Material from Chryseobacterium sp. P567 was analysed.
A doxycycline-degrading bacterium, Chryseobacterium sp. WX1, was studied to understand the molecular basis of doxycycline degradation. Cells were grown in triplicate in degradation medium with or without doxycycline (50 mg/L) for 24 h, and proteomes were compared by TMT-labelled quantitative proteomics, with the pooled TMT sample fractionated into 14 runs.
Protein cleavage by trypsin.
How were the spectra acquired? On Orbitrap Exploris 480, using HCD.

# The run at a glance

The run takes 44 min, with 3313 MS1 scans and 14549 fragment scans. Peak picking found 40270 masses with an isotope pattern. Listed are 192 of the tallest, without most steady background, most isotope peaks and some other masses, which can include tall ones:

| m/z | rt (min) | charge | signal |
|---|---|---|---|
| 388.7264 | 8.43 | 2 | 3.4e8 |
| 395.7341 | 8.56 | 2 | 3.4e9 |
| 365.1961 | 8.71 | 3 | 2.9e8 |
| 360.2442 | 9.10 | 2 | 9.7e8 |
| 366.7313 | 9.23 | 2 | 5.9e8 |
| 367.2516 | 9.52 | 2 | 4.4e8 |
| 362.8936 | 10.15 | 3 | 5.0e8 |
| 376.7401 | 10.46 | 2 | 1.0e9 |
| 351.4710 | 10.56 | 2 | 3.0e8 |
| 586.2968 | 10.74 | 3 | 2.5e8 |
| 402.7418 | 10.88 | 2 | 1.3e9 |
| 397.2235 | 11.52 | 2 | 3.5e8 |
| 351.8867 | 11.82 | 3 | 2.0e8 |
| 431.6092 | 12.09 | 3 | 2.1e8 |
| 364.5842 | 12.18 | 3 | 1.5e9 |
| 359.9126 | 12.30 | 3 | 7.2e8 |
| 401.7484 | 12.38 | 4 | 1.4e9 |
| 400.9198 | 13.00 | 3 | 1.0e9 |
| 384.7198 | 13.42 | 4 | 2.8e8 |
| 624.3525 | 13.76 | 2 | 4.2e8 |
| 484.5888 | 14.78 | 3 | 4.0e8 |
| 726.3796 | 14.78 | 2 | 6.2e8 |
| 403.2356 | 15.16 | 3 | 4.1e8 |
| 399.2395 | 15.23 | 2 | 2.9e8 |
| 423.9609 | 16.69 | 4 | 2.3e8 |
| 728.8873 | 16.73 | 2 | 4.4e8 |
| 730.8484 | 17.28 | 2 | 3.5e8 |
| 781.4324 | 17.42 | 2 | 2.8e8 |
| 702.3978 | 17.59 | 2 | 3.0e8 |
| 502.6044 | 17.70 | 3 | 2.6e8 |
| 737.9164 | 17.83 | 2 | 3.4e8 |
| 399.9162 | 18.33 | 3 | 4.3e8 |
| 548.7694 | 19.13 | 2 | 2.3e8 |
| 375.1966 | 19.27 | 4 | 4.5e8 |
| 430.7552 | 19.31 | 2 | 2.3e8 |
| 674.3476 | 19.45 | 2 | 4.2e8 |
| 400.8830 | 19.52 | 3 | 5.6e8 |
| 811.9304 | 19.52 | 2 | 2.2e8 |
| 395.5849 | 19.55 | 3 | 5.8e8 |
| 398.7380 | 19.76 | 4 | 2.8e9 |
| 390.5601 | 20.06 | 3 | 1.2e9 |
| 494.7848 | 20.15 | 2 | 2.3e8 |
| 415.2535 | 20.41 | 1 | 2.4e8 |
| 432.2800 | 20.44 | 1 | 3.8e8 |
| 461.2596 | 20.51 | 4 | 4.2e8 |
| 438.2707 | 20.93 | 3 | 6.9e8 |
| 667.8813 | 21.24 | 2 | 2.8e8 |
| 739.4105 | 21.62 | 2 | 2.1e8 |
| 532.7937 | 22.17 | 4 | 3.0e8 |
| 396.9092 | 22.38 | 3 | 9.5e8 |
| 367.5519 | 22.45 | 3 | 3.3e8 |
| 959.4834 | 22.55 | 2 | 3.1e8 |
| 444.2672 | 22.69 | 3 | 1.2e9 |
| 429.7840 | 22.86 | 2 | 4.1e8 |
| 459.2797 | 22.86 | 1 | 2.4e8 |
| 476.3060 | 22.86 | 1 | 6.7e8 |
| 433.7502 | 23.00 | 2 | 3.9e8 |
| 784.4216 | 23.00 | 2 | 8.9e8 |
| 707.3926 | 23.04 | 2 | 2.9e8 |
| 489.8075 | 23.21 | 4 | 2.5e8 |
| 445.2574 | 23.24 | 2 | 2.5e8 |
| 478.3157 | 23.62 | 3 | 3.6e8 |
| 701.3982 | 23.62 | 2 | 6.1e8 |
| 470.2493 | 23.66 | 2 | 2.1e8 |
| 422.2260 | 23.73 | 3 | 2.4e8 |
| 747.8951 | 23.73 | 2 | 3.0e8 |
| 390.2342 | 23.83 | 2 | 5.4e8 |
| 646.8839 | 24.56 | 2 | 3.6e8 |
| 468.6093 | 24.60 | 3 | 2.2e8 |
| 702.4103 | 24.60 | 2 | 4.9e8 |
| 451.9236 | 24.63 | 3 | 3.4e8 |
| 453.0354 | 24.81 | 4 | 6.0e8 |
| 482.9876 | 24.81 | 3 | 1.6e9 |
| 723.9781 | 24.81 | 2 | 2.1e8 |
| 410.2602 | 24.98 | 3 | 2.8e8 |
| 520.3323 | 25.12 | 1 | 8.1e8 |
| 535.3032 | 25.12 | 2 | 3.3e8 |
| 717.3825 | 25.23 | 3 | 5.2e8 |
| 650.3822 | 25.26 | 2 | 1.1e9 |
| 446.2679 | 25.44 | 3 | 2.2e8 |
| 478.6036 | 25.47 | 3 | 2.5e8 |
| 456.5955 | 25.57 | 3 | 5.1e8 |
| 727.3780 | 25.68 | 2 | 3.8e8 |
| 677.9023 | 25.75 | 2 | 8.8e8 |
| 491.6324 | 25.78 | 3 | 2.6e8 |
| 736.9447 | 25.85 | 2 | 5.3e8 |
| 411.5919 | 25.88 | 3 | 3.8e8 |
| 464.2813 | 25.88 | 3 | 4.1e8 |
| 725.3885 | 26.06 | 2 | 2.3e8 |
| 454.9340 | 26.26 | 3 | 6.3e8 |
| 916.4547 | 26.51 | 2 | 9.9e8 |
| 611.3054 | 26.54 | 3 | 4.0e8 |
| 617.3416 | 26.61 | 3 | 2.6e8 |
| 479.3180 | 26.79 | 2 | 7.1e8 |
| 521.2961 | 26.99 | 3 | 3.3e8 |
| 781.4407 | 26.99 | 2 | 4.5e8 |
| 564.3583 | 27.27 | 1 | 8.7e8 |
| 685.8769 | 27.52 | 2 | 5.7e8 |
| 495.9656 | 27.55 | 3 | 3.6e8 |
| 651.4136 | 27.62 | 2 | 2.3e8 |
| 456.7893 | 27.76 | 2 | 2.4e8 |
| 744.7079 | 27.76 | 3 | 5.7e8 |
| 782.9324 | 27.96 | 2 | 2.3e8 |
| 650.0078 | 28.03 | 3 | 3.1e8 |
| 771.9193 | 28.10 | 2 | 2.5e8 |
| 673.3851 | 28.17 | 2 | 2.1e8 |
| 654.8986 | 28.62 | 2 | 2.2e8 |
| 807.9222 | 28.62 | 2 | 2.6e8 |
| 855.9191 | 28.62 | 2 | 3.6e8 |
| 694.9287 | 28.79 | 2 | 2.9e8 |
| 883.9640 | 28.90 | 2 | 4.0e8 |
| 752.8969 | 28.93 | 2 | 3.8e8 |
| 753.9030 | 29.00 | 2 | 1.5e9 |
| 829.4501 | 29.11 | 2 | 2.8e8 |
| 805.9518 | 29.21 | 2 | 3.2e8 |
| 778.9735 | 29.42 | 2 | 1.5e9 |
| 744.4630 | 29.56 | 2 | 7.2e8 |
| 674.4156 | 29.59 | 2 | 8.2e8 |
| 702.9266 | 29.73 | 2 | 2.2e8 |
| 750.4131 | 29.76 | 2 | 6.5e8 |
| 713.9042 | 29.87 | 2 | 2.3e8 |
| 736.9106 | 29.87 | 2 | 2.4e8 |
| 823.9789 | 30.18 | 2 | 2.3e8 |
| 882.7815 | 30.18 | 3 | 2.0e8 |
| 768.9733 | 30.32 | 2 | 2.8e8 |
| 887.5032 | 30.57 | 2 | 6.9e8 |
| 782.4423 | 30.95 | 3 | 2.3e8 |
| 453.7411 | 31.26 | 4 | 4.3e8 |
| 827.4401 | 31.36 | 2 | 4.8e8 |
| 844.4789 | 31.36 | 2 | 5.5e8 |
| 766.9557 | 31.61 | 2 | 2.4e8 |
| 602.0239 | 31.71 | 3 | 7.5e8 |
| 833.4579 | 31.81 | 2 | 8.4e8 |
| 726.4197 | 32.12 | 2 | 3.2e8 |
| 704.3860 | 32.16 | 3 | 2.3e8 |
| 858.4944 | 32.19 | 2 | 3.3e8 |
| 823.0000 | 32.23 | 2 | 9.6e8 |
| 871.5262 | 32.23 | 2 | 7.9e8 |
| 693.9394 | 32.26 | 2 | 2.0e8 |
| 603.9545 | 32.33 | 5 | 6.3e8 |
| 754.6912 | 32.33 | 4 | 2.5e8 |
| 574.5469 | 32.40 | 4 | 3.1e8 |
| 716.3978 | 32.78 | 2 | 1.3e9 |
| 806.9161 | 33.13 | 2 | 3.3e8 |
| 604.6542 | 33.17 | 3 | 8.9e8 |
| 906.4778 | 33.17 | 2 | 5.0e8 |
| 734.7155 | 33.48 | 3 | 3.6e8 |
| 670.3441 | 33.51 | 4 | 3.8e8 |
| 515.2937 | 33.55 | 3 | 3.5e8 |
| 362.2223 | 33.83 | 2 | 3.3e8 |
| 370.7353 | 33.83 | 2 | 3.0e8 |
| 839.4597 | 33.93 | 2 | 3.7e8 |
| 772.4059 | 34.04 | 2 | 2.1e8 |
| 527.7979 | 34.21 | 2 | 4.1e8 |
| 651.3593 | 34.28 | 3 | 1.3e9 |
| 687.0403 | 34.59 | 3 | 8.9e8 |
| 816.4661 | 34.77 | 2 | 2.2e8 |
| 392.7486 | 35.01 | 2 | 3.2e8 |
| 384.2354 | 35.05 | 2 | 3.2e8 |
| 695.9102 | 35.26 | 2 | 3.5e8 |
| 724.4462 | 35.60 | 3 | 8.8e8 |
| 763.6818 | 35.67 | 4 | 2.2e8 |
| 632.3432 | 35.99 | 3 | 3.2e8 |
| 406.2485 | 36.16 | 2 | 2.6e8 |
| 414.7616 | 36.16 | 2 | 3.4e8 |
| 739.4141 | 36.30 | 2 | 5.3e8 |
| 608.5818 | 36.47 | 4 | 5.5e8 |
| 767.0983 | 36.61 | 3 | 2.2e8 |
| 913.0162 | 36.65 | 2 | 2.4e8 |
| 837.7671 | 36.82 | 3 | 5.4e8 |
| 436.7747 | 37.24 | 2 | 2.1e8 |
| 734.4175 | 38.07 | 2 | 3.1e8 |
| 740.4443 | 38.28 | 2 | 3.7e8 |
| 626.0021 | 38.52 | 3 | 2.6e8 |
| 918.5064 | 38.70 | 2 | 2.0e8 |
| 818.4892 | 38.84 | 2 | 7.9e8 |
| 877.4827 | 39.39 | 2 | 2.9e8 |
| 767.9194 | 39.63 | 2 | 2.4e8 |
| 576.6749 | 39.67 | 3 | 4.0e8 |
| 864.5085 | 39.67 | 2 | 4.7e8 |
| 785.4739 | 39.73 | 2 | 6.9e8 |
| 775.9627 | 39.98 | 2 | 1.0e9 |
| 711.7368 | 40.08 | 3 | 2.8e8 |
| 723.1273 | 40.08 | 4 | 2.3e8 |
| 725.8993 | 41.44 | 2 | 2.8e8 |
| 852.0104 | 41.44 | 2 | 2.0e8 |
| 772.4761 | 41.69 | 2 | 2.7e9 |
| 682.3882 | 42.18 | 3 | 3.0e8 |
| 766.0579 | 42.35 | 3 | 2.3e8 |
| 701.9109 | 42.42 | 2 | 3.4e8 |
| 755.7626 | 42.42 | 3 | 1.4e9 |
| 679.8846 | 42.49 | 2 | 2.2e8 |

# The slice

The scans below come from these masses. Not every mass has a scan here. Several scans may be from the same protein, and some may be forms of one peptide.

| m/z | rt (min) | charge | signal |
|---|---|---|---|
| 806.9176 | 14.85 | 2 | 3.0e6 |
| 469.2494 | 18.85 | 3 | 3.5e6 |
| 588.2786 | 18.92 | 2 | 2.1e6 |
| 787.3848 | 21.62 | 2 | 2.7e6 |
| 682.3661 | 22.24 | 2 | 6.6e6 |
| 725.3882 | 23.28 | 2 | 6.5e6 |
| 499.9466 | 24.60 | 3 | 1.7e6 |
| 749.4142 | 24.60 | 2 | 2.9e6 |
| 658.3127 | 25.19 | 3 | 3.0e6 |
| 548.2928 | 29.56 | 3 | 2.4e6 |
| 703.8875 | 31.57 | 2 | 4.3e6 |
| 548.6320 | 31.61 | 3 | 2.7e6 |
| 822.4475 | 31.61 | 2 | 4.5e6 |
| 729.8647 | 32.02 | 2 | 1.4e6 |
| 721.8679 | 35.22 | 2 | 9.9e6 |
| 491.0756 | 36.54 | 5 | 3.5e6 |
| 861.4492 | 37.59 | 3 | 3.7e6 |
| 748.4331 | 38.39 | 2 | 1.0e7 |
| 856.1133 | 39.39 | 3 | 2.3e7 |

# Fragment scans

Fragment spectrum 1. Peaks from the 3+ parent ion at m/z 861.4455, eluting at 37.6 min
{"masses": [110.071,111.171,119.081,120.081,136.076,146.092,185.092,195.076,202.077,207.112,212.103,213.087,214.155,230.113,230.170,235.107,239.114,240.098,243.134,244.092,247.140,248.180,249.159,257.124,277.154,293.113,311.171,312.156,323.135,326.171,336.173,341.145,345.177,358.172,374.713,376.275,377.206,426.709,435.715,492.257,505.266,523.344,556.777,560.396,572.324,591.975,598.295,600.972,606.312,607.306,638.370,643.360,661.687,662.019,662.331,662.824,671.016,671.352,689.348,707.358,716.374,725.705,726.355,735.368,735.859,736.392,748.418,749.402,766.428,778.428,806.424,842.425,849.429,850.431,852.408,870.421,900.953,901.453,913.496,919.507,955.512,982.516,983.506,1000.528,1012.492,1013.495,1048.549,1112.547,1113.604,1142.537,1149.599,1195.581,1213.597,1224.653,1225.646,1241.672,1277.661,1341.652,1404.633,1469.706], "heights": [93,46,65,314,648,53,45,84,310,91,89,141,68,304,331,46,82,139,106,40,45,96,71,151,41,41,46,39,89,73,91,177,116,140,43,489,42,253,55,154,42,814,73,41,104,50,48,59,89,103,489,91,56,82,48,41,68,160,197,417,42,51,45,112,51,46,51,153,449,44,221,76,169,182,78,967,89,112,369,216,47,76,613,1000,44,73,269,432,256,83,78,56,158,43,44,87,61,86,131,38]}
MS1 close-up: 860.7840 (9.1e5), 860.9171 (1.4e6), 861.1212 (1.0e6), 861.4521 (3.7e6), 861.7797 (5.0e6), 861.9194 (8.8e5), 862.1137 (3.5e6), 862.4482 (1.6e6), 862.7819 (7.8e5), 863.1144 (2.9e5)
Assignments:
mz,ion
120.081,immonium F
136.076,immonium Y
207.112,SF-CO internal
212.103,QT-H2O internal
230.113,QT internal
230.170,cleaved tag
235.107,SF internal
243.134,IE internal
244.092,QD internal
249.159,YI-CO internal
257.124,QQ internal
277.154,YI internal
358.172,TQQ internal
374.713,y4-H2O++
376.275,y1+
377.206,b1+
492.257,y6-NH3++
505.266,b2+
523.344,y2+
606.312,b3+
638.370,y3+
643.360,b4-CH4SO+
689.348,b4-H2O+
707.358,b4+
748.418,y4-H2O+
749.402,y4-NH3+
766.428,y4+
806.424,b5-CH4SO+
842.425,a5+
852.408,b5-H2O+
870.421,b5+
913.496,y5+
919.507,b6-CH4SO+
955.512,a6+
982.516,y6-H2O+
983.506,b6+
1000.528,y6+
1048.549,b7-CH4SO+
1112.547,b7+
1113.604,y7+
1149.599,b8-CH4SO+
1195.581,b8-H2O+
1213.597,b8+
1224.653,y8-NH3+
1225.646,y8-NH3+ iso1
1241.672,y8+
1277.661,b9-CH4SO+
1341.652,b9+
1469.706,b10+
Ranked matches:
1. (tmt)-M(ox)QTTYIETQQISFQDFK(tmt) [confident, 99%]

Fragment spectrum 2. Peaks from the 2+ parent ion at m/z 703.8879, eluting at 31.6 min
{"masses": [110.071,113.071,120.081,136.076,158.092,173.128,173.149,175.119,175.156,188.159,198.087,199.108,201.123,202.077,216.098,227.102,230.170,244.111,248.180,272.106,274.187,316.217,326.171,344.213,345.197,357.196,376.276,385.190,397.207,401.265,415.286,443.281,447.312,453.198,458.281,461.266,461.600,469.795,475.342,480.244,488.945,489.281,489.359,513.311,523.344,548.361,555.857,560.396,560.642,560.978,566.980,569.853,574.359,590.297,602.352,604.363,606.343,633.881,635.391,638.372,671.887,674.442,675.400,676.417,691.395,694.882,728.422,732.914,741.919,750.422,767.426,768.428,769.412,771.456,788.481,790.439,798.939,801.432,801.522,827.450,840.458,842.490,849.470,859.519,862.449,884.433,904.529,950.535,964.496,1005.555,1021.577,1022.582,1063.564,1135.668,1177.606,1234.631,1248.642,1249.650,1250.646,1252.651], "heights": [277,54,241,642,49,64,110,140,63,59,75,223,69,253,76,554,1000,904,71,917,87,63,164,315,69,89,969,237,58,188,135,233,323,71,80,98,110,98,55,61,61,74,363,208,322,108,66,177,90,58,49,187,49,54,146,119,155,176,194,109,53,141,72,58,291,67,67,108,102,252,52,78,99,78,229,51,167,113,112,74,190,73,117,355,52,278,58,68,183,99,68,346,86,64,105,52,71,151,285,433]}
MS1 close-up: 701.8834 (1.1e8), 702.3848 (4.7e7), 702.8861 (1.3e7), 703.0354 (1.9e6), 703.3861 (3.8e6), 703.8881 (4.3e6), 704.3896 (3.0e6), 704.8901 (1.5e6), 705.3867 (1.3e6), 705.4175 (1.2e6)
Assignments:
mz,ion
120.081,immonium F
136.076,immonium Y
230.170,cleaved tag
316.217,a1+
344.213,b1+
376.276,y1+
415.286,a2+
443.281,b2+
523.344,y2+
606.343,b3+
638.372,y3+
694.882,precursor-H2O++
769.412,b4+
801.432,y4+
884.433,b5+
964.496,y5+
1063.564,y6+
Ranked matches:
1. (tmt)-NVYYDFK(tmt) [confident, 99%]

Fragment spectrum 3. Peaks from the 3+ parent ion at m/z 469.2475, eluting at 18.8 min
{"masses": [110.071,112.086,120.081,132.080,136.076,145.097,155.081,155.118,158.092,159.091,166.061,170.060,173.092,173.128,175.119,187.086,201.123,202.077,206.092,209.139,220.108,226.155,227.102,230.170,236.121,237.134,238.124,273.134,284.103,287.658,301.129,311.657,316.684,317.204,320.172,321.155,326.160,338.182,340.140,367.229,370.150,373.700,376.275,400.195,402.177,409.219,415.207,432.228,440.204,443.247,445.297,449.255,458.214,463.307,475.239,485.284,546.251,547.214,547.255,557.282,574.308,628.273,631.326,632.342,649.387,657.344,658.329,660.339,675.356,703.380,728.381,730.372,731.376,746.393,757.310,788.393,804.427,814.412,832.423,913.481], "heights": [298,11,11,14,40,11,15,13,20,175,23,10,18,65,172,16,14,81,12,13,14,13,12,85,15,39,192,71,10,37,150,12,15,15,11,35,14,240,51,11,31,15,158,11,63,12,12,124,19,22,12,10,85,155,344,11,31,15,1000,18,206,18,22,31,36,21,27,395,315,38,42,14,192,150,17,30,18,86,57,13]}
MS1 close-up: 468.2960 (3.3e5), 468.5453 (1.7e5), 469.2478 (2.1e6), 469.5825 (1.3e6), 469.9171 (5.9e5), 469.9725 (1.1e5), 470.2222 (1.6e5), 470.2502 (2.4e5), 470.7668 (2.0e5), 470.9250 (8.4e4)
Assignments:
mz,ion
110.071,immonium H
112.086,immonium R-NH3
136.076,immonium Y
145.097,AT-CO internal
155.081,AT-H2O internal
158.092,y1-NH3+
173.092,AT internal
173.128,TV-CO internal
175.119,y1+
201.123,TV internal
209.139,VH-CO internal
230.170,cleaved tag
237.134,VH internal
238.124,y3++
273.134,HY-CO internal
287.658,y4++
301.129,HY internal
317.204,b1+
320.172,y2-H2O+
321.155,y2-NH3+
338.182,y2+
373.700,y6++
400.195,VHY internal
409.219,ATVH internal
432.228,b2+
458.214,y3-NH3+
475.239,y3+
547.255,b3+
557.282,y4-NH3+
574.308,y4+
632.342,a4+
657.344,y5-H2O+
658.329,y5-NH3+
660.339,b4+
675.356,y5+
703.380,a5+
728.381,y6-H2O+
731.376,b5+
746.393,y6+
804.427,a6+
814.412,b6-H2O+
832.423,b6+
913.481,b7-H2O+
Ranked matches:
1. (tmt)-SDDLATVHYR [confident, 99%]

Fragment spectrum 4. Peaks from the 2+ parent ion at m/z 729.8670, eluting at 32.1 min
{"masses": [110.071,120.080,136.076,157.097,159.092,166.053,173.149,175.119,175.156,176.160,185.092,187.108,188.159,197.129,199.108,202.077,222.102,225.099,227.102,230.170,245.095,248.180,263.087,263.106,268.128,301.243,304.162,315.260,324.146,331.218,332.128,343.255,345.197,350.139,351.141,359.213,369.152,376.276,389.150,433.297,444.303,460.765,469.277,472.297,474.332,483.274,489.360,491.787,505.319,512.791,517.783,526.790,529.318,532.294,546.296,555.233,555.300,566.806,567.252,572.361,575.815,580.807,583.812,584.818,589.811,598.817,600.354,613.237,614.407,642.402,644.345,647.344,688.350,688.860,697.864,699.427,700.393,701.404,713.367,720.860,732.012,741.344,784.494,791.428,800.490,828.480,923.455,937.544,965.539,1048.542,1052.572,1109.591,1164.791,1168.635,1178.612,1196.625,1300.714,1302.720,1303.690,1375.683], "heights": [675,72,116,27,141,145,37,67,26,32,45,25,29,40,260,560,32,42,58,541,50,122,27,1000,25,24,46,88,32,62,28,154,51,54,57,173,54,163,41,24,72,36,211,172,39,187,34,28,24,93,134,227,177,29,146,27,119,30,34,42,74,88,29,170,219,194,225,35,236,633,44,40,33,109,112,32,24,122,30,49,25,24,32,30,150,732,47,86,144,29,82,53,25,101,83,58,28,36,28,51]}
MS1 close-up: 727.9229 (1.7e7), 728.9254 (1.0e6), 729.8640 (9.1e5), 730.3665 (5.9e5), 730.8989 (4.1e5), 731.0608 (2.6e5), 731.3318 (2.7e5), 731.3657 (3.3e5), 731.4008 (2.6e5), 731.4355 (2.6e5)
Assignments:
mz,ion
110.071,immonium H
157.097,SP-CO internal
159.092,immonium W
166.053,y1+
185.092,SP internal
199.108,y2-CH4SO+
225.099,HS internal
230.170,cleaved tag
245.095,y2-H2O+
263.106,y2+
315.260,a1+
324.146,WH internal
332.128,y3-H2O+
343.255,b1+
350.139,y3+
369.152,HSGS internal
389.150,y4-H2O+
444.303,a2+
472.297,b2+
483.274,b6++
517.783,b7-H2O++
526.790,b7++
529.318,b3+
546.296,b8-H2O++
555.300,b8++
567.252,y6-CH4SO+
589.811,b9-H2O++
598.817,b9++
613.237,y6-H2O+
614.407,a4+
642.402,b4+
647.344,b10++
697.864,precursor-CH4SO++
720.860,precursor-H2O++
800.490,a5+
828.480,b5+
937.544,a6+
965.539,b6+
1052.572,b7+
1109.591,b8+
1168.635,a9+
1178.612,b9-H2O+
1196.625,b9+
Ranked matches:
1. (tmt)-LEGIWHSGSPM(ox) [confident, 99%]

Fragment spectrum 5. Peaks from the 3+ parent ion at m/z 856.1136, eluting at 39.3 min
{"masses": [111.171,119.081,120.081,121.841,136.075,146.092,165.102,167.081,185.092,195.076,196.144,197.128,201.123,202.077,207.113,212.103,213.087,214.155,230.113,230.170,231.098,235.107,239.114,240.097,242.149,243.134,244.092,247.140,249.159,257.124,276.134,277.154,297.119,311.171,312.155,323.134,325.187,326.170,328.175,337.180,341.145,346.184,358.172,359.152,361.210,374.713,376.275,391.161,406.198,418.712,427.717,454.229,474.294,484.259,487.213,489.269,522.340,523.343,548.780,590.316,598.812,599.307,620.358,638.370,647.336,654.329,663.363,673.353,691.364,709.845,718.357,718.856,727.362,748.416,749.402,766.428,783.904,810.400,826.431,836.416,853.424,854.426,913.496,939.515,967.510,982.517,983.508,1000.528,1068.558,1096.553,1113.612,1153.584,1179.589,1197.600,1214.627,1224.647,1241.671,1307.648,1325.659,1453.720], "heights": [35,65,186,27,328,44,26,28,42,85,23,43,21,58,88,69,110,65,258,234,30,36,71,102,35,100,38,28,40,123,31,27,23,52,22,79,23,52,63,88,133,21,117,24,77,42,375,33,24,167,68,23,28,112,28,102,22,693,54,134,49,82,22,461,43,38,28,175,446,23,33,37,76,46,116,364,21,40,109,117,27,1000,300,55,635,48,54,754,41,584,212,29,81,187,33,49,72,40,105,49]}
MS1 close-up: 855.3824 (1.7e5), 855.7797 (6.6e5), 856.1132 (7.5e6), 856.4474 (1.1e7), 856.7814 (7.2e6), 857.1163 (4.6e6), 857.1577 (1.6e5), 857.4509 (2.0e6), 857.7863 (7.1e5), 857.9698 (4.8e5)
Compared with scan 1, this peptide measures about 16.00 Da lighter. Shared peaks include scan 1's y1+, y2+, y3+, y4+, y5+, y6+, y7+ and y8+. Moved by the same mass: scan 1's b1+ to 361.210, b2+ to 489.269, b3+ to 590.316, b4+ to 691.364, b5+ to 854.426.
Assignments:
mz,ion
120.081,immonium F
136.075,immonium Y
201.123,IS internal
207.113,SF-CO internal
212.103,QT-H2O internal
213.087,ET-H2O internal
214.155,QI-CO internal
230.113,QT internal
230.170,cleaved tag
231.098,ET internal
235.107,SF internal
242.149,QI internal
243.134,IE internal
244.092,QD internal
249.159,YI-CO internal
257.124,QQ internal
276.134,FQ internal
277.154,YI internal
358.172,TQQ internal
361.210,b1+
374.713,y4-H2O++
376.275,y1+
391.161,FQD internal
406.198,YIE internal
487.213,ETQQ internal
489.269,b2+
523.343,y2+
590.316,b3+
620.358,y3-H2O+
638.370,y3+
673.353,b4-H2O+
691.364,b4+
748.416,y4-H2O+
749.402,y4-NH3+
766.428,y4+
826.431,a5+
836.416,b5-H2O+
854.426,b5+
913.496,y5+
939.515,a6+
967.510,b6+
982.517,y6-H2O+
983.508,y6-NH3+
1000.528,y6+
1068.558,a7+
1096.553,b7+
1113.612,y7+
1179.589,b8-H2O+
1197.600,b8+
1224.647,y8-NH3+
1241.671,y8+
1307.648,b9-H2O+
1325.659,b9+
1453.720,b10+
Ranked matches:
1. (tmt)-MQTTYIETQQISFQDFK(tmt) [confident, 99%]

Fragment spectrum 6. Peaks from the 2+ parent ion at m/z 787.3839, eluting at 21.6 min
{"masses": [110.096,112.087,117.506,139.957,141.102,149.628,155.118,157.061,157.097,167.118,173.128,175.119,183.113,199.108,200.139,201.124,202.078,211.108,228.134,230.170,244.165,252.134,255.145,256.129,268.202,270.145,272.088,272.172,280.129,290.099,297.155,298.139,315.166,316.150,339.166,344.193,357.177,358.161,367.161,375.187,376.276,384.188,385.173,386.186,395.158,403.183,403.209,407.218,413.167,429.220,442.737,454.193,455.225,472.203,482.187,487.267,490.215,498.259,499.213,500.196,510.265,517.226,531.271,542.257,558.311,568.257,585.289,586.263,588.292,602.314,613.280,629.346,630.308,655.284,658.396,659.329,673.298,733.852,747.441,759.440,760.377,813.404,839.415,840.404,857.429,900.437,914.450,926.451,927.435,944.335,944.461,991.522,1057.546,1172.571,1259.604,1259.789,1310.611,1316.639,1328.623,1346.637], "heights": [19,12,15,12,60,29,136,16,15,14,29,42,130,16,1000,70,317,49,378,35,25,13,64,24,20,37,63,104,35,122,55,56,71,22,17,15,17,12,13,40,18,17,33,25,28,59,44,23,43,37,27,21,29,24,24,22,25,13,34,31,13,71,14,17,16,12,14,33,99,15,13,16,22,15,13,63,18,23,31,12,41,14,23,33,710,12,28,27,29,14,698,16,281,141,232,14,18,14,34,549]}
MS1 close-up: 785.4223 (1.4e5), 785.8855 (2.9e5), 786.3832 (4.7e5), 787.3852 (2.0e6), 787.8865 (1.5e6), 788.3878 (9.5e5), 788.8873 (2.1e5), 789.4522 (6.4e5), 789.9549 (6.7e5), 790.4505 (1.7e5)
Assignments:
mz,ion
112.087,immonium R-NH3
173.128,IS-CO internal
175.119,y1+
183.113,IS-H2O internal
199.108,PT internal
200.139,a2+
201.124,IS internal
211.108,b2-NH3+
228.134,b2+
252.134,PTA-H2O internal
255.145,y2-NH3+
270.145,PTA internal
272.088,SSD-H2O internal
272.172,y2+
290.099,SSD internal
297.155,b3-H2O+
298.139,b3-NH3+
315.166,b3+
316.150,SDI internal
357.177,SPTA internal
384.188,b4-H2O+
385.173,b4-NH3+
386.186,y3-NH3+
403.183,ISSD internal
403.209,y3+
429.220,y8++
455.225,PTAGQ internal
499.213,b5-H2O+
500.196,b5-NH3+
517.226,b5+
531.271,y4+
586.263,PTAGQM internal
588.292,y5+
602.314,a6+
613.280,b6-NH3+
630.308,b6+
659.329,y6+
760.377,y7+
839.415,y8-H2O+
840.404,y8-NH3+
857.429,y8+
926.451,y9-H2O+
927.435,y9-NH3+
944.461,y9+
1057.546,y10+
1172.571,y11+
1259.604,y12+
1328.623,y13-H2O+
1346.637,y13+
Ranked matches:
1. NISSDISPTAGQMPR [confident, 99%]

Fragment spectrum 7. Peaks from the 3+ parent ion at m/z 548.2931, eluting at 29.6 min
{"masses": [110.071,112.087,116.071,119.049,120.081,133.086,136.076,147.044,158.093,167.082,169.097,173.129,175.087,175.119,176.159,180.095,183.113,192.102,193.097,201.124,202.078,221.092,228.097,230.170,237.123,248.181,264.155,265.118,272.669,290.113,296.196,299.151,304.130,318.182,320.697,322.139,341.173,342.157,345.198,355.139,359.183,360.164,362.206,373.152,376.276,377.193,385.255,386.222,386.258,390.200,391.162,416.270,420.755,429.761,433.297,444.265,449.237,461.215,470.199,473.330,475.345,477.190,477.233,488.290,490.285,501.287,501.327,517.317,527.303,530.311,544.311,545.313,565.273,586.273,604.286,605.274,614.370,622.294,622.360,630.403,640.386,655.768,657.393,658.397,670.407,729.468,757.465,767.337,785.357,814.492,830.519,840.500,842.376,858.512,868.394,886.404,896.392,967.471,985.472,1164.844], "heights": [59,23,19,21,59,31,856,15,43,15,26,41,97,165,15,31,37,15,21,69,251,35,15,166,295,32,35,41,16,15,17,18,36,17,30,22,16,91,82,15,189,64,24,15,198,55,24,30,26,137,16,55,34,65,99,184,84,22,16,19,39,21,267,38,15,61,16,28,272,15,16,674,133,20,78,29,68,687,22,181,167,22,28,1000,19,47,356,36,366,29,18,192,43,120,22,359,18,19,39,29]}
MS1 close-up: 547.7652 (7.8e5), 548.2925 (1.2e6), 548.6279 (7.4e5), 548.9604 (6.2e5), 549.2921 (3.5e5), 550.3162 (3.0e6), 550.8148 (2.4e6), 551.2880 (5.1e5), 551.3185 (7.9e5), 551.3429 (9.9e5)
Assignments:
mz,ion
112.087,immonium R-NH3
136.076,immonium Y
158.093,y1-NH3+
173.129,VT-CO internal
175.119,y1+
183.113,VT-H2O internal
193.097,YG-CO internal
201.124,VT internal
221.092,YG internal
230.170,cleaved tag
237.123,TY-CO internal
265.118,TY internal
304.130,TW(ox) internal
322.139,TYG internal
345.198,b1+
359.183,y2-H2O+
360.164,y2-NH3+
373.152,STW(ox)-H2O internal
377.193,y2+
391.162,STW(ox) internal
416.270,a2+
444.265,b2+
461.215,y3-NH3+
517.317,a3+
527.303,b3-H2O+
545.313,b3+
565.273,y4+
604.286,y5-H2O+
622.294,y5+
630.403,a4+
640.386,b4-H2O+
658.397,b4+
729.468,a5+
757.465,b5+
785.357,y6+
830.519,a6+
840.500,b6-H2O+
858.512,b6+
868.394,y7-H2O+
886.404,y7+
967.471,y8-H2O+
985.472,y8+
Ranked matches:
1. (tmt)-DVTLVTYGSTW(ox)R [fairly confident, 90%]

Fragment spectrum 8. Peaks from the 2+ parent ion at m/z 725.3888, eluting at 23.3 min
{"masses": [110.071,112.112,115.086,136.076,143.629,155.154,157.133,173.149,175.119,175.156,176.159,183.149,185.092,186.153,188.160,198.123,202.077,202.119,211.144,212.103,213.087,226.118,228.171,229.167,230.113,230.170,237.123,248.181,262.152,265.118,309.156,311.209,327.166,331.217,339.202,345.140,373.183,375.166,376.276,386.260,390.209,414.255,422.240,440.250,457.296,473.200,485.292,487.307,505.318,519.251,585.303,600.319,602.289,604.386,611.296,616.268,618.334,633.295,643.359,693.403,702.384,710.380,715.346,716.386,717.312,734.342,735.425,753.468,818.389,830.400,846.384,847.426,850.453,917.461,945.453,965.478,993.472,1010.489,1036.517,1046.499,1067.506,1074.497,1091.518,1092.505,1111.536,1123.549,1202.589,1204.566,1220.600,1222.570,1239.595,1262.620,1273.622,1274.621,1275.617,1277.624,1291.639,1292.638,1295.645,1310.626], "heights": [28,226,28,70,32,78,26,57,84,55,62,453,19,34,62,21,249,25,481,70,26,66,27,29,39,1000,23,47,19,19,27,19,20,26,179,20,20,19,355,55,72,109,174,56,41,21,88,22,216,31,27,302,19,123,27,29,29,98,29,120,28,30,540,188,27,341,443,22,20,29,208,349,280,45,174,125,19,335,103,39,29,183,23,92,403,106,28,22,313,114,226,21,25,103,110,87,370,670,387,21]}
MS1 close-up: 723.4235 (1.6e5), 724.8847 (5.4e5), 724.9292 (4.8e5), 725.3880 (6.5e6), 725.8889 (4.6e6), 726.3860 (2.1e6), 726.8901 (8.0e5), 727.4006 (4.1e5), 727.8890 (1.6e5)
Assignments:
mz,ion
230.170,cleaved tag
376.276,y1+
386.260,a2+
414.255,b2+
457.296,a3+
485.292,b3+
487.307,y2-H2O+
505.318,y2+
600.319,b4+
604.386,y3+
715.346,b5+
716.386,precursor-H2O++
735.425,y4+
818.389,a6+
846.384,b6+
850.453,y5+
917.461,a7+
945.453,b7+
965.478,y6+
1036.517,y7+
1046.499,a8+
1074.497,b8+
1123.549,y8+
Ranked matches:
1. (tmt)-PSADDMVEK(tmt) [confident, 99%]

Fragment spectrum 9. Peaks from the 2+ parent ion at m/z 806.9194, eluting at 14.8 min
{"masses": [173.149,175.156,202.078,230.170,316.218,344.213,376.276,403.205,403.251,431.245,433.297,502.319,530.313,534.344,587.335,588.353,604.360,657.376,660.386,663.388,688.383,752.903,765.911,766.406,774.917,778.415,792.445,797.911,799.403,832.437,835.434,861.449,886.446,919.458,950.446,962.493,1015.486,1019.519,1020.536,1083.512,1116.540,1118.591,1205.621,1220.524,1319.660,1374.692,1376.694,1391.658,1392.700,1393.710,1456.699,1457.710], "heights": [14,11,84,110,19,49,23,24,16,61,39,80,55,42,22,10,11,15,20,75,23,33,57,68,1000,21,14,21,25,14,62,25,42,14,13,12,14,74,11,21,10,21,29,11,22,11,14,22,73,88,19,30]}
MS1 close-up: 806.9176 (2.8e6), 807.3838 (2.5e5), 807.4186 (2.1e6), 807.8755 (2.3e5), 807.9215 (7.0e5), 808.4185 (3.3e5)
Assignments:
mz,ion
230.170,cleaved tag
316.218,a1+
344.213,b1+
376.276,y1+
403.251,a2+
431.245,b2+
433.297,y2+
502.319,a3+
530.313,b3+
534.344,y3+
587.335,b4+
660.386,a5+
663.388,y4+
688.383,b5+
774.917,precursor-CH4SO++
778.415,y5+
797.911,precursor-H2O++
861.449,y6-CH4SO+
886.446,b7-CH4SO+
950.446,b7+
962.493,y7-CH4SO+
1015.486,b8-CH4SO+
1019.519,y8-CH4SO+
1083.512,y8+
1116.540,b9-CH4SO+
1118.591,y9-CH4SO+
1205.621,y10-CH4SO+
1220.524,b10-NH3+
Ranked matches:
1. (tmt)-NSVGTM(ox)DETGK(tmt) [confident, 99%]

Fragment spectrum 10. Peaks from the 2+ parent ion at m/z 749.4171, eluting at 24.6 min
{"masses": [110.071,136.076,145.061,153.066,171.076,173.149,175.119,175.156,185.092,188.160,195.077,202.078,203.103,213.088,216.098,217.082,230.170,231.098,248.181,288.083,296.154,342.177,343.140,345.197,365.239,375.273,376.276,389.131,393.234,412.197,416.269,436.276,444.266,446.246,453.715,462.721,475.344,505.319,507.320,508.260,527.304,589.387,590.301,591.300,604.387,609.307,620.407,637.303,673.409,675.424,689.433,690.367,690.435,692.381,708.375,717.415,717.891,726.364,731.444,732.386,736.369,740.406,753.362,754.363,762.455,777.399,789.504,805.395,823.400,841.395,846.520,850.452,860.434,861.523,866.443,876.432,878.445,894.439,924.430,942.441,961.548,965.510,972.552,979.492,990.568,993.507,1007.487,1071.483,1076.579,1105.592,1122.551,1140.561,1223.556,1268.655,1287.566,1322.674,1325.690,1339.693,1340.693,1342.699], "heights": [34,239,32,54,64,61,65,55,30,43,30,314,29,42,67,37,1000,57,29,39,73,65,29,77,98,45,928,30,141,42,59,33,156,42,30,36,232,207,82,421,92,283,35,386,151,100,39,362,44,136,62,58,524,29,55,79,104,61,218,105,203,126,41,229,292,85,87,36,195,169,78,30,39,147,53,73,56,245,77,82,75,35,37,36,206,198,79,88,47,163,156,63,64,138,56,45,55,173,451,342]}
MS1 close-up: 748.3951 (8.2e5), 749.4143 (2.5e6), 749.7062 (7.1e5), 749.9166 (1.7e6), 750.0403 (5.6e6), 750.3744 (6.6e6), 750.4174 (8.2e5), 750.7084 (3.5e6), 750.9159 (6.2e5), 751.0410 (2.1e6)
Assignments:
mz,ion
136.076,immonium Y
230.170,cleaved tag
365.239,a1+
376.276,y1+
393.234,b1+
505.319,y2+
508.260,b2+
604.387,y3+
609.307,a3+
637.303,b3+
675.424,y4+
708.375,a4+
736.369,b4+
740.406,precursor-H2O++
762.455,y5+
805.395,b5-H2O+
823.400,b5+
861.523,y6+
866.443,a6+
876.432,b6-H2O+
894.439,b6+
965.510,a7+
972.552,y7-H2O+
990.568,y7+
993.507,b7+
1105.592,y8+
1122.551,b8+
Ranked matches:
1. (tmt)-YN(deam)EVSAVEK(tmt) [confident, 99%]

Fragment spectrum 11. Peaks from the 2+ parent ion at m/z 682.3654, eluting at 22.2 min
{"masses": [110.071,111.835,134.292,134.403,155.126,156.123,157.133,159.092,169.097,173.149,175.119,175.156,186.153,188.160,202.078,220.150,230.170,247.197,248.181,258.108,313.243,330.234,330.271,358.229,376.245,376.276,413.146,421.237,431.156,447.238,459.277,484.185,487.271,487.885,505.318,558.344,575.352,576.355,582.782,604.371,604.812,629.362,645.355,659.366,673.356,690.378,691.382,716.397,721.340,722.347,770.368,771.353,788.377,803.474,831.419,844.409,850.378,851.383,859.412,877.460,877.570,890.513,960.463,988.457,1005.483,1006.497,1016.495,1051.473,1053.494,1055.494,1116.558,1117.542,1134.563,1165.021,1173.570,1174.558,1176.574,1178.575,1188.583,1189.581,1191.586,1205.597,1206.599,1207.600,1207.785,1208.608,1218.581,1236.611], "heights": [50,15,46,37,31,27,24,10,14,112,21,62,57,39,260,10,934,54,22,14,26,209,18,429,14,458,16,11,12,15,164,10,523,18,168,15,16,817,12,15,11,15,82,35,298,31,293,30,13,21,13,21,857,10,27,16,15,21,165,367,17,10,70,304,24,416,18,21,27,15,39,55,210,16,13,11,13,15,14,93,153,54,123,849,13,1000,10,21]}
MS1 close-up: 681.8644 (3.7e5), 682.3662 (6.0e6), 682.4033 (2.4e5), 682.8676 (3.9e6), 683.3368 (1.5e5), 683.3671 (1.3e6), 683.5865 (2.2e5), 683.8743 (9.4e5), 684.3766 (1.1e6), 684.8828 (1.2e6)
Assignments:
mz,ion
159.092,immonium W
230.170,cleaved tag
330.234,a1+
358.229,b1+
376.276,y1+
413.146,EWD-H2O internal
431.156,EWD internal
459.277,a2+
487.271,b2+
505.318,y2+
558.344,y3-H2O+
576.355,y3+
645.355,a3+
673.356,b3+
691.382,y4+
770.368,b4-H2O+
771.353,b4-NH3+
788.377,b4+
831.419,a5+
859.412,b5+
877.460,y5+
960.463,a6+
988.457,b6+
1006.497,y6+
Ranked matches:
1. (tmt)-QEWDAEK(tmt) [confident, 99%]

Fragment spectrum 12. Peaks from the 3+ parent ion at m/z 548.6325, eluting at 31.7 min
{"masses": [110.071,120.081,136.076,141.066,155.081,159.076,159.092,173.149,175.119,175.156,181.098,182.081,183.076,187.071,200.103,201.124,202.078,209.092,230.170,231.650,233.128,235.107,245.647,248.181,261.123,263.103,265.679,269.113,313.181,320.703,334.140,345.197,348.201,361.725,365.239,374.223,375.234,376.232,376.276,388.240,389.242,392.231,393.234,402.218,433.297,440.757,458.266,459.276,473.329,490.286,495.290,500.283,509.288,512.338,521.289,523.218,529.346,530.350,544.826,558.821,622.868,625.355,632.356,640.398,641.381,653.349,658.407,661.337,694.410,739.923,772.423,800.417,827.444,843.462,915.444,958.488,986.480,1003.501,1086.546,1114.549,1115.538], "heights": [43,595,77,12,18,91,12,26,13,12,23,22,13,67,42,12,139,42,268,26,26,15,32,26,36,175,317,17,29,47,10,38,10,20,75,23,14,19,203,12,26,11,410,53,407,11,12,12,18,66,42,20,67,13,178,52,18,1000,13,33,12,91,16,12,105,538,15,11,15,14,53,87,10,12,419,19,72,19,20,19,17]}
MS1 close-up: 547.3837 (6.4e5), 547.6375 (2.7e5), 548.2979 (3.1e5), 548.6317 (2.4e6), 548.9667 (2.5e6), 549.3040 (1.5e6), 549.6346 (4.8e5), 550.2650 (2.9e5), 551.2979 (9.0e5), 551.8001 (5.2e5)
Assignments:
mz,ion
120.081,immonium F
136.076,immonium Y
155.081,PG internal
159.076,DA-CO internal
187.071,DA internal
200.103,AQ internal
230.170,cleaved tag
233.128,PY-CO internal
235.107,FD-CO internal
261.123,PY internal
263.103,FD internal
265.679,y3++
334.140,FDA internal
365.239,a1+
376.276,y1+
393.234,b1+
433.297,y2+
490.286,b2+
512.338,y3-H2O+
523.218,PYFD internal
530.350,y3+
625.355,a3+
640.398,y4-H2O+
641.381,y4-NH3+
653.349,b3+
658.407,y4+
772.423,a4+
800.417,b4+
827.444,y6-NH3+
915.444,b5+
958.488,a6+
986.480,b6+
1086.546,a7+
1114.549,b7+
Ranked matches:
1. (tmt)-YPYFDAQPGK(tmt) [confident, 99%]

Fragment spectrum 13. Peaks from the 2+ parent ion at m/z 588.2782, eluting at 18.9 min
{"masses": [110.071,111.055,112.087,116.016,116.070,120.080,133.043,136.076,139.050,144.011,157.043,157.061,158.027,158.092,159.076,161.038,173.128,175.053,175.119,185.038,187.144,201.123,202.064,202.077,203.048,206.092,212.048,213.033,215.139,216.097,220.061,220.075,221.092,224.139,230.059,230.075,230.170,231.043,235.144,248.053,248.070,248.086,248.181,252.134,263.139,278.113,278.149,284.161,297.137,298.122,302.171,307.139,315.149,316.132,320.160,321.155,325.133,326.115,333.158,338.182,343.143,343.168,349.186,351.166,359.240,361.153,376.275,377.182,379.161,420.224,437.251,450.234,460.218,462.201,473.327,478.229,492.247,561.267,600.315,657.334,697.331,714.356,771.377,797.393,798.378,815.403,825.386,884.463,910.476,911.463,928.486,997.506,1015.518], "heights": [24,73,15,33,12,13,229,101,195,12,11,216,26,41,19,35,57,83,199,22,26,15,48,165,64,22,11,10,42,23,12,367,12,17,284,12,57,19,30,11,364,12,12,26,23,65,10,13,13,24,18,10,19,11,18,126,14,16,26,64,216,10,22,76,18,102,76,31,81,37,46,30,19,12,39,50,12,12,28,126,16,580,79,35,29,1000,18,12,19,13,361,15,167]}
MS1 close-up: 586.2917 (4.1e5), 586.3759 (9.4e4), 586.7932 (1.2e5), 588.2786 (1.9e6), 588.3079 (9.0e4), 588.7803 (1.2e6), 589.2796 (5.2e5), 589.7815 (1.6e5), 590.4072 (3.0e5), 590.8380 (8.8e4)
Assignments:
mz,ion
112.087,immonium R-NH3
133.043,a1+
136.076,immonium Y
158.092,y1-NH3+
159.076,TG internal
173.128,SI-CO internal
175.119,y1+
187.144,IT-CO internal
201.123,SI internal
215.139,IT internal
216.097,TGG internal
220.075,a2+
221.092,GY internal
230.059,b2-H2O+
235.144,YV-CO internal
248.070,b2+
263.139,YV internal
278.113,GGY internal
284.161,SIT-H2O internal
302.171,SIT internal
320.160,GYV internal
321.155,y2-NH3+
333.158,a3+
338.182,y2+
343.143,b3-H2O+
361.153,b3+
377.182,GGYV internal
379.161,TGGY internal
420.224,y3-NH3+
437.251,y3+
462.201,b4+
600.315,y4+
657.334,y5+
697.331,y6-NH3+
714.356,y6+
797.393,y7-H2O+
798.378,y7-NH3+
815.403,y7+
910.476,y8-H2O+
911.463,y8-NH3+
928.486,y8+
997.506,y9-H2O+
1015.518,y9+
Ranked matches:
1. C(cam)SITGGYVYR [confident, 99%]

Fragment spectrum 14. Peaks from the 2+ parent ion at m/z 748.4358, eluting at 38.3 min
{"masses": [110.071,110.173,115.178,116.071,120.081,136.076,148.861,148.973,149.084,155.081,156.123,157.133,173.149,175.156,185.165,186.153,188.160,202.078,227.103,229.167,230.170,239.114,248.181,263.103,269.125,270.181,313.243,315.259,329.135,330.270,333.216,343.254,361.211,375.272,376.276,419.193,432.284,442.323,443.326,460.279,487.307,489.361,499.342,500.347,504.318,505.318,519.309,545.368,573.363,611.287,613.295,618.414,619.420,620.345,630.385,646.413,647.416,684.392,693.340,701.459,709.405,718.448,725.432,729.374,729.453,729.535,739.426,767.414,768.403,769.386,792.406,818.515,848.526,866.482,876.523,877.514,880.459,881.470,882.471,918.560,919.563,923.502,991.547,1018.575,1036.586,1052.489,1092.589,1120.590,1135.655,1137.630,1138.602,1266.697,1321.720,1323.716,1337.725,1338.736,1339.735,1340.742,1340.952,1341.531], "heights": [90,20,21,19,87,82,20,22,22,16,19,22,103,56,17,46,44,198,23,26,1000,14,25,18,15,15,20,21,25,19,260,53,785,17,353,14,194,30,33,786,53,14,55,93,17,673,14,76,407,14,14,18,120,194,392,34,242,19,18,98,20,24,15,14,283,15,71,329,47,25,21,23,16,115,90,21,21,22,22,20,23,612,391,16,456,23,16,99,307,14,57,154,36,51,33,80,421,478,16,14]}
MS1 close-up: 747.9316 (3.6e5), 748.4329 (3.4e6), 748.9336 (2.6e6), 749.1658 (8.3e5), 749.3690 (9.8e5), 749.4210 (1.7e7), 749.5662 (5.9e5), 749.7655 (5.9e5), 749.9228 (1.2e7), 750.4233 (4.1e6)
Assignments:
mz,ion
120.081,immonium F
230.170,cleaved tag
263.103,FD internal
270.181,VIG internal
333.216,a1+
361.211,b1+
376.276,y1+
419.193,GVFD internal
432.284,a2+
460.279,b2+
487.307,y2-H2O+
505.318,y2+
545.368,a3+
573.363,b3+
620.345,y3+
630.385,b4+
701.459,a5+
729.453,b5+
739.426,precursor-H2O++
767.414,y4+
848.526,a6+
866.482,y5+
876.523,b6+
923.502,y6+
991.547,b7+
1018.575,y7-H2O+
1036.586,y7+
1092.589,a8+
1120.590,b8+
1135.655,y8+
Ranked matches:
1. (tmt)-MVIGVFDEK(tmt) [confident, 99%]

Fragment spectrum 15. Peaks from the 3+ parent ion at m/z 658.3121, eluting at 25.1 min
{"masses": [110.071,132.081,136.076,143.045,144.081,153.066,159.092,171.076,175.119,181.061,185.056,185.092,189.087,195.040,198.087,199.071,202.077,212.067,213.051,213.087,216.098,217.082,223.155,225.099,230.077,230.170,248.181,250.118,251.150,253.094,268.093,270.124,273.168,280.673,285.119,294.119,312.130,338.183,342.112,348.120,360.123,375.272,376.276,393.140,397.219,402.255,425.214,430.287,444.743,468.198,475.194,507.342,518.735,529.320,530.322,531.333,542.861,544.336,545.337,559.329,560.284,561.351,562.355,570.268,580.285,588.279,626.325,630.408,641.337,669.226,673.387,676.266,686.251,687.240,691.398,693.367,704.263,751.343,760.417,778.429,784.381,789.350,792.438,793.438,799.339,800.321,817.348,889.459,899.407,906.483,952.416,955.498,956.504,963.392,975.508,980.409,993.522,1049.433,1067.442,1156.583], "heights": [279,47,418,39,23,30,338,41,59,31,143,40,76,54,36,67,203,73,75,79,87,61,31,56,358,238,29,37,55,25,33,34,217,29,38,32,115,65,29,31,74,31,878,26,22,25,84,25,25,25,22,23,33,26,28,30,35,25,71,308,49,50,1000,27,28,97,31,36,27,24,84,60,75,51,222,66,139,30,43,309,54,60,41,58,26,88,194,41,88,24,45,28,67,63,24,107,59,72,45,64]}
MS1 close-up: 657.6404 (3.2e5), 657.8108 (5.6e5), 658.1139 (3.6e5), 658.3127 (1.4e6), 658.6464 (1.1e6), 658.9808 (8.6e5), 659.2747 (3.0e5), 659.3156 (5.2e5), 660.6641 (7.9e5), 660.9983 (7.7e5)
Assignments:
mz,ion
110.071,immonium H
136.076,immonium Y
159.092,immonium W
189.087,SE-CO internal
198.087,SQ-H2O internal
199.071,SE-H2O internal
212.067,b2-H2O+
213.051,b2-NH3+
216.098,SQ internal
217.082,SE internal
223.155,HL-CO internal
225.099,SH internal
230.077,b2+
230.170,cleaved tag
251.150,HL internal
273.168,y2-NH3++
294.119,SSH-H2O internal
312.130,SSH internal
338.183,SHL internal
376.276,y1+
393.140,b3+
425.214,SSHL internal
444.743,y5-H2O++
475.194,YSSH internal
562.355,y2+
673.387,y3-NH3+
676.266,a6+
686.251,b6-H2O+
687.240,b6-NH3+
704.263,b6+
760.417,y4-NH3+
789.350,a7+
799.339,b13++
800.321,b7-NH3+
817.348,b7+
889.459,y5-NH3+
906.483,y5+
952.416,a8+
963.392,b8-NH3+
975.508,y6-H2O+
980.409,b8+
993.522,y6+
1049.433,b9-H2O+
1067.442,b9+
1156.583,y7+
Ranked matches:
1. DNYSSHLYSESQWK(tmt) [confident, 99%]

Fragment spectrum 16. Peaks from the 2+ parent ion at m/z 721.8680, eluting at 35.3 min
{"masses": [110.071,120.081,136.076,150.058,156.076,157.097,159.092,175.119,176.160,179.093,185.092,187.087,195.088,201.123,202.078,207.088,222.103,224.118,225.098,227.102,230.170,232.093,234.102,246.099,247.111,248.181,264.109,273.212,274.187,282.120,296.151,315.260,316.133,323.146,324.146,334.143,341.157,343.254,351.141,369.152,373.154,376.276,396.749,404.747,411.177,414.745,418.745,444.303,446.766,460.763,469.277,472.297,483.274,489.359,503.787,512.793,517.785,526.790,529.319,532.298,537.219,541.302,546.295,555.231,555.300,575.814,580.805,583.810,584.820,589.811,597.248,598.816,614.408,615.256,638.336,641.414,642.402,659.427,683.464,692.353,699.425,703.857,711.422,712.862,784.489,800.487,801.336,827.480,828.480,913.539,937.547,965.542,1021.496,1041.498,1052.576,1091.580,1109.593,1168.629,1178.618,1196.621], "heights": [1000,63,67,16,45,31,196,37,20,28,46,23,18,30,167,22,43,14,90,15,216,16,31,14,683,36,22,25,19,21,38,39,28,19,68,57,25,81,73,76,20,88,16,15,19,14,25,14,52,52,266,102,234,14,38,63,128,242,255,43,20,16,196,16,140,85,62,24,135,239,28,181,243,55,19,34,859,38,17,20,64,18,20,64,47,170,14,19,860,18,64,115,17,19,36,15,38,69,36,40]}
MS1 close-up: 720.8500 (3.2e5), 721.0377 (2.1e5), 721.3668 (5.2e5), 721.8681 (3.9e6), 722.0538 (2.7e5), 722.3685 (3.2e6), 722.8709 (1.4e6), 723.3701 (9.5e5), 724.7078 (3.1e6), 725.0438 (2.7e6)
Against scan 4, this peptide measures about 16.00 Da lighter. The peaks in common include scan 4's b6+, b6++, b7+, b7++, b8+, b8++, b9+ and b9++. Shifted by that mass: scan 4's y1+ to 150.058, y2+ to 247.111, y3+ to 334.143.
Assignments:
mz,ion
110.071,immonium H
150.058,y1+
157.097,SP-CO internal
159.092,immonium W
185.092,SP internal
207.088,HS-H2O internal
225.098,HS internal
230.170,cleaved tag
232.093,SGS internal
247.111,y2+
264.109,HSG-H2O internal
282.120,HSG internal
296.151,WH-CO internal
315.260,a1+
316.133,y3-H2O+
324.146,WH internal
334.143,y3+
343.254,b1+
369.152,HSGS internal
373.154,y4-H2O+
411.177,WHS internal
444.303,a2+
472.297,b2+
483.274,b6++
517.785,b7-H2O++
526.790,b7++
529.319,b3+
546.295,b8-H2O++
555.300,b8++
589.811,b9-H2O++
597.248,y6-H2O+
598.816,b9++
614.408,a4+
615.256,y6+
638.336,b10-H2O++
642.402,b4+
712.862,precursor-H2O++
800.487,a5+
801.336,y7+
828.480,b5+
937.547,a6+
965.542,b6+
1052.576,b7+
1091.580,b8-H2O+
1109.593,b8+
1168.629,a9+
1178.618,b9-H2O+
1196.621,b9+
Ranked matches:
1. (tmt)-LEGIWHSGSPM [confident, 99%]

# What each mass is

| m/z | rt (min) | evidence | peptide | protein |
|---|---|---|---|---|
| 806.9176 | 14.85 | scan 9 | (tmt)-NSVGTM(ox)DETGK(tmt) | ccoG |
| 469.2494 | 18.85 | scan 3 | (tmt)-SDDLATVHYR | Transketolase (A0A411DMD5) |
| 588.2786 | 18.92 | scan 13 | C(cam)SITGGYVYR | T9SS type A sorting domain-containing protein (A0A411DM95) |
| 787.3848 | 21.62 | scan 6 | NISSDISPTAGQMPR | Transketolase (A0A411DMD5) |
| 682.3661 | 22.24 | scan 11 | (tmt)-QEWDAEK(tmt) | ccoG |
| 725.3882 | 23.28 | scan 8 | (tmt)-PSADDMVEK(tmt) | Transketolase (A0A411DMD5) |
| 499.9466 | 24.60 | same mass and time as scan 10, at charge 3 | (tmt)-YN(deam)EVSAVEK(tmt) | Transketolase (A0A411DMD5) |
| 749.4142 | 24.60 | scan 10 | (tmt)-YN(deam)EVSAVEK(tmt) | Transketolase (A0A411DMD5) |
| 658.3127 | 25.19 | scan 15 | DNYSSHLYSESQWK(tmt) | Transketolase (A0A411DMD5) (or a close relative) |
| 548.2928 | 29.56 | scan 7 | (tmt)-DVTLVTYGSTW(ox)R | Transketolase (A0A411DMD5) |
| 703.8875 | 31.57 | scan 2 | (tmt)-NVYYDFK(tmt) | ccoG |
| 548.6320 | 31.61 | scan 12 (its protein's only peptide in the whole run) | (tmt)-YPYFDAQPGK(tmt) | Heme ABC transporter ATP-binding protein (A0A411DLX8) (rests on one peptide) |
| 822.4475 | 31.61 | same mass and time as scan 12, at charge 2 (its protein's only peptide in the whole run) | (tmt)-YPYFDAQPGK(tmt) | Heme ABC transporter ATP-binding protein (A0A411DLX8) (rests on one peptide) |
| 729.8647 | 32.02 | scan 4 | (tmt)-LEGIWHSGSPM(ox) | Transketolase (A0A411DMD5) |
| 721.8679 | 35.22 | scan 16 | (tmt)-LEGIWHSGSPM | Transketolase (A0A411DMD5) |
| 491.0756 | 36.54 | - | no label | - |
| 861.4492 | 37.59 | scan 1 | (tmt)-M(ox)QTTYIETQQISFQDFK(tmt) | Transketolase (A0A411DMD5) |
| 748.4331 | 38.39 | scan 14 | (tmt)-MVIGVFDEK(tmt) | ccoG |
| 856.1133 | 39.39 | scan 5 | (tmt)-MQTTYIETQQISFQDFK(tmt) | Transketolase (A0A411DMD5) |

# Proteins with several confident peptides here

- Scans 1, 3, 4, 5, 6, 7, 8, 10, 15 and 16: 8 peptides of Transketolase (EU348_10100, A0A411DMD5, Chryseobacterium indologenes). These scans cover residues 1-17, 137-151, 436-458, 567-576, 594-604, 676-687 and 785-793 of its 810 residues. 1 of the peptides could also come from a close relative.
- Scans 2, 9, 11 and 14: 4 peptides of Cytochrome c oxidase accessory protein CcoG (ccoG, A0A411DLJ7, Chryseobacterium indologenes). These scans cover residues 20-30, 153-159, 248-254 and 453-461 of its 480 residues.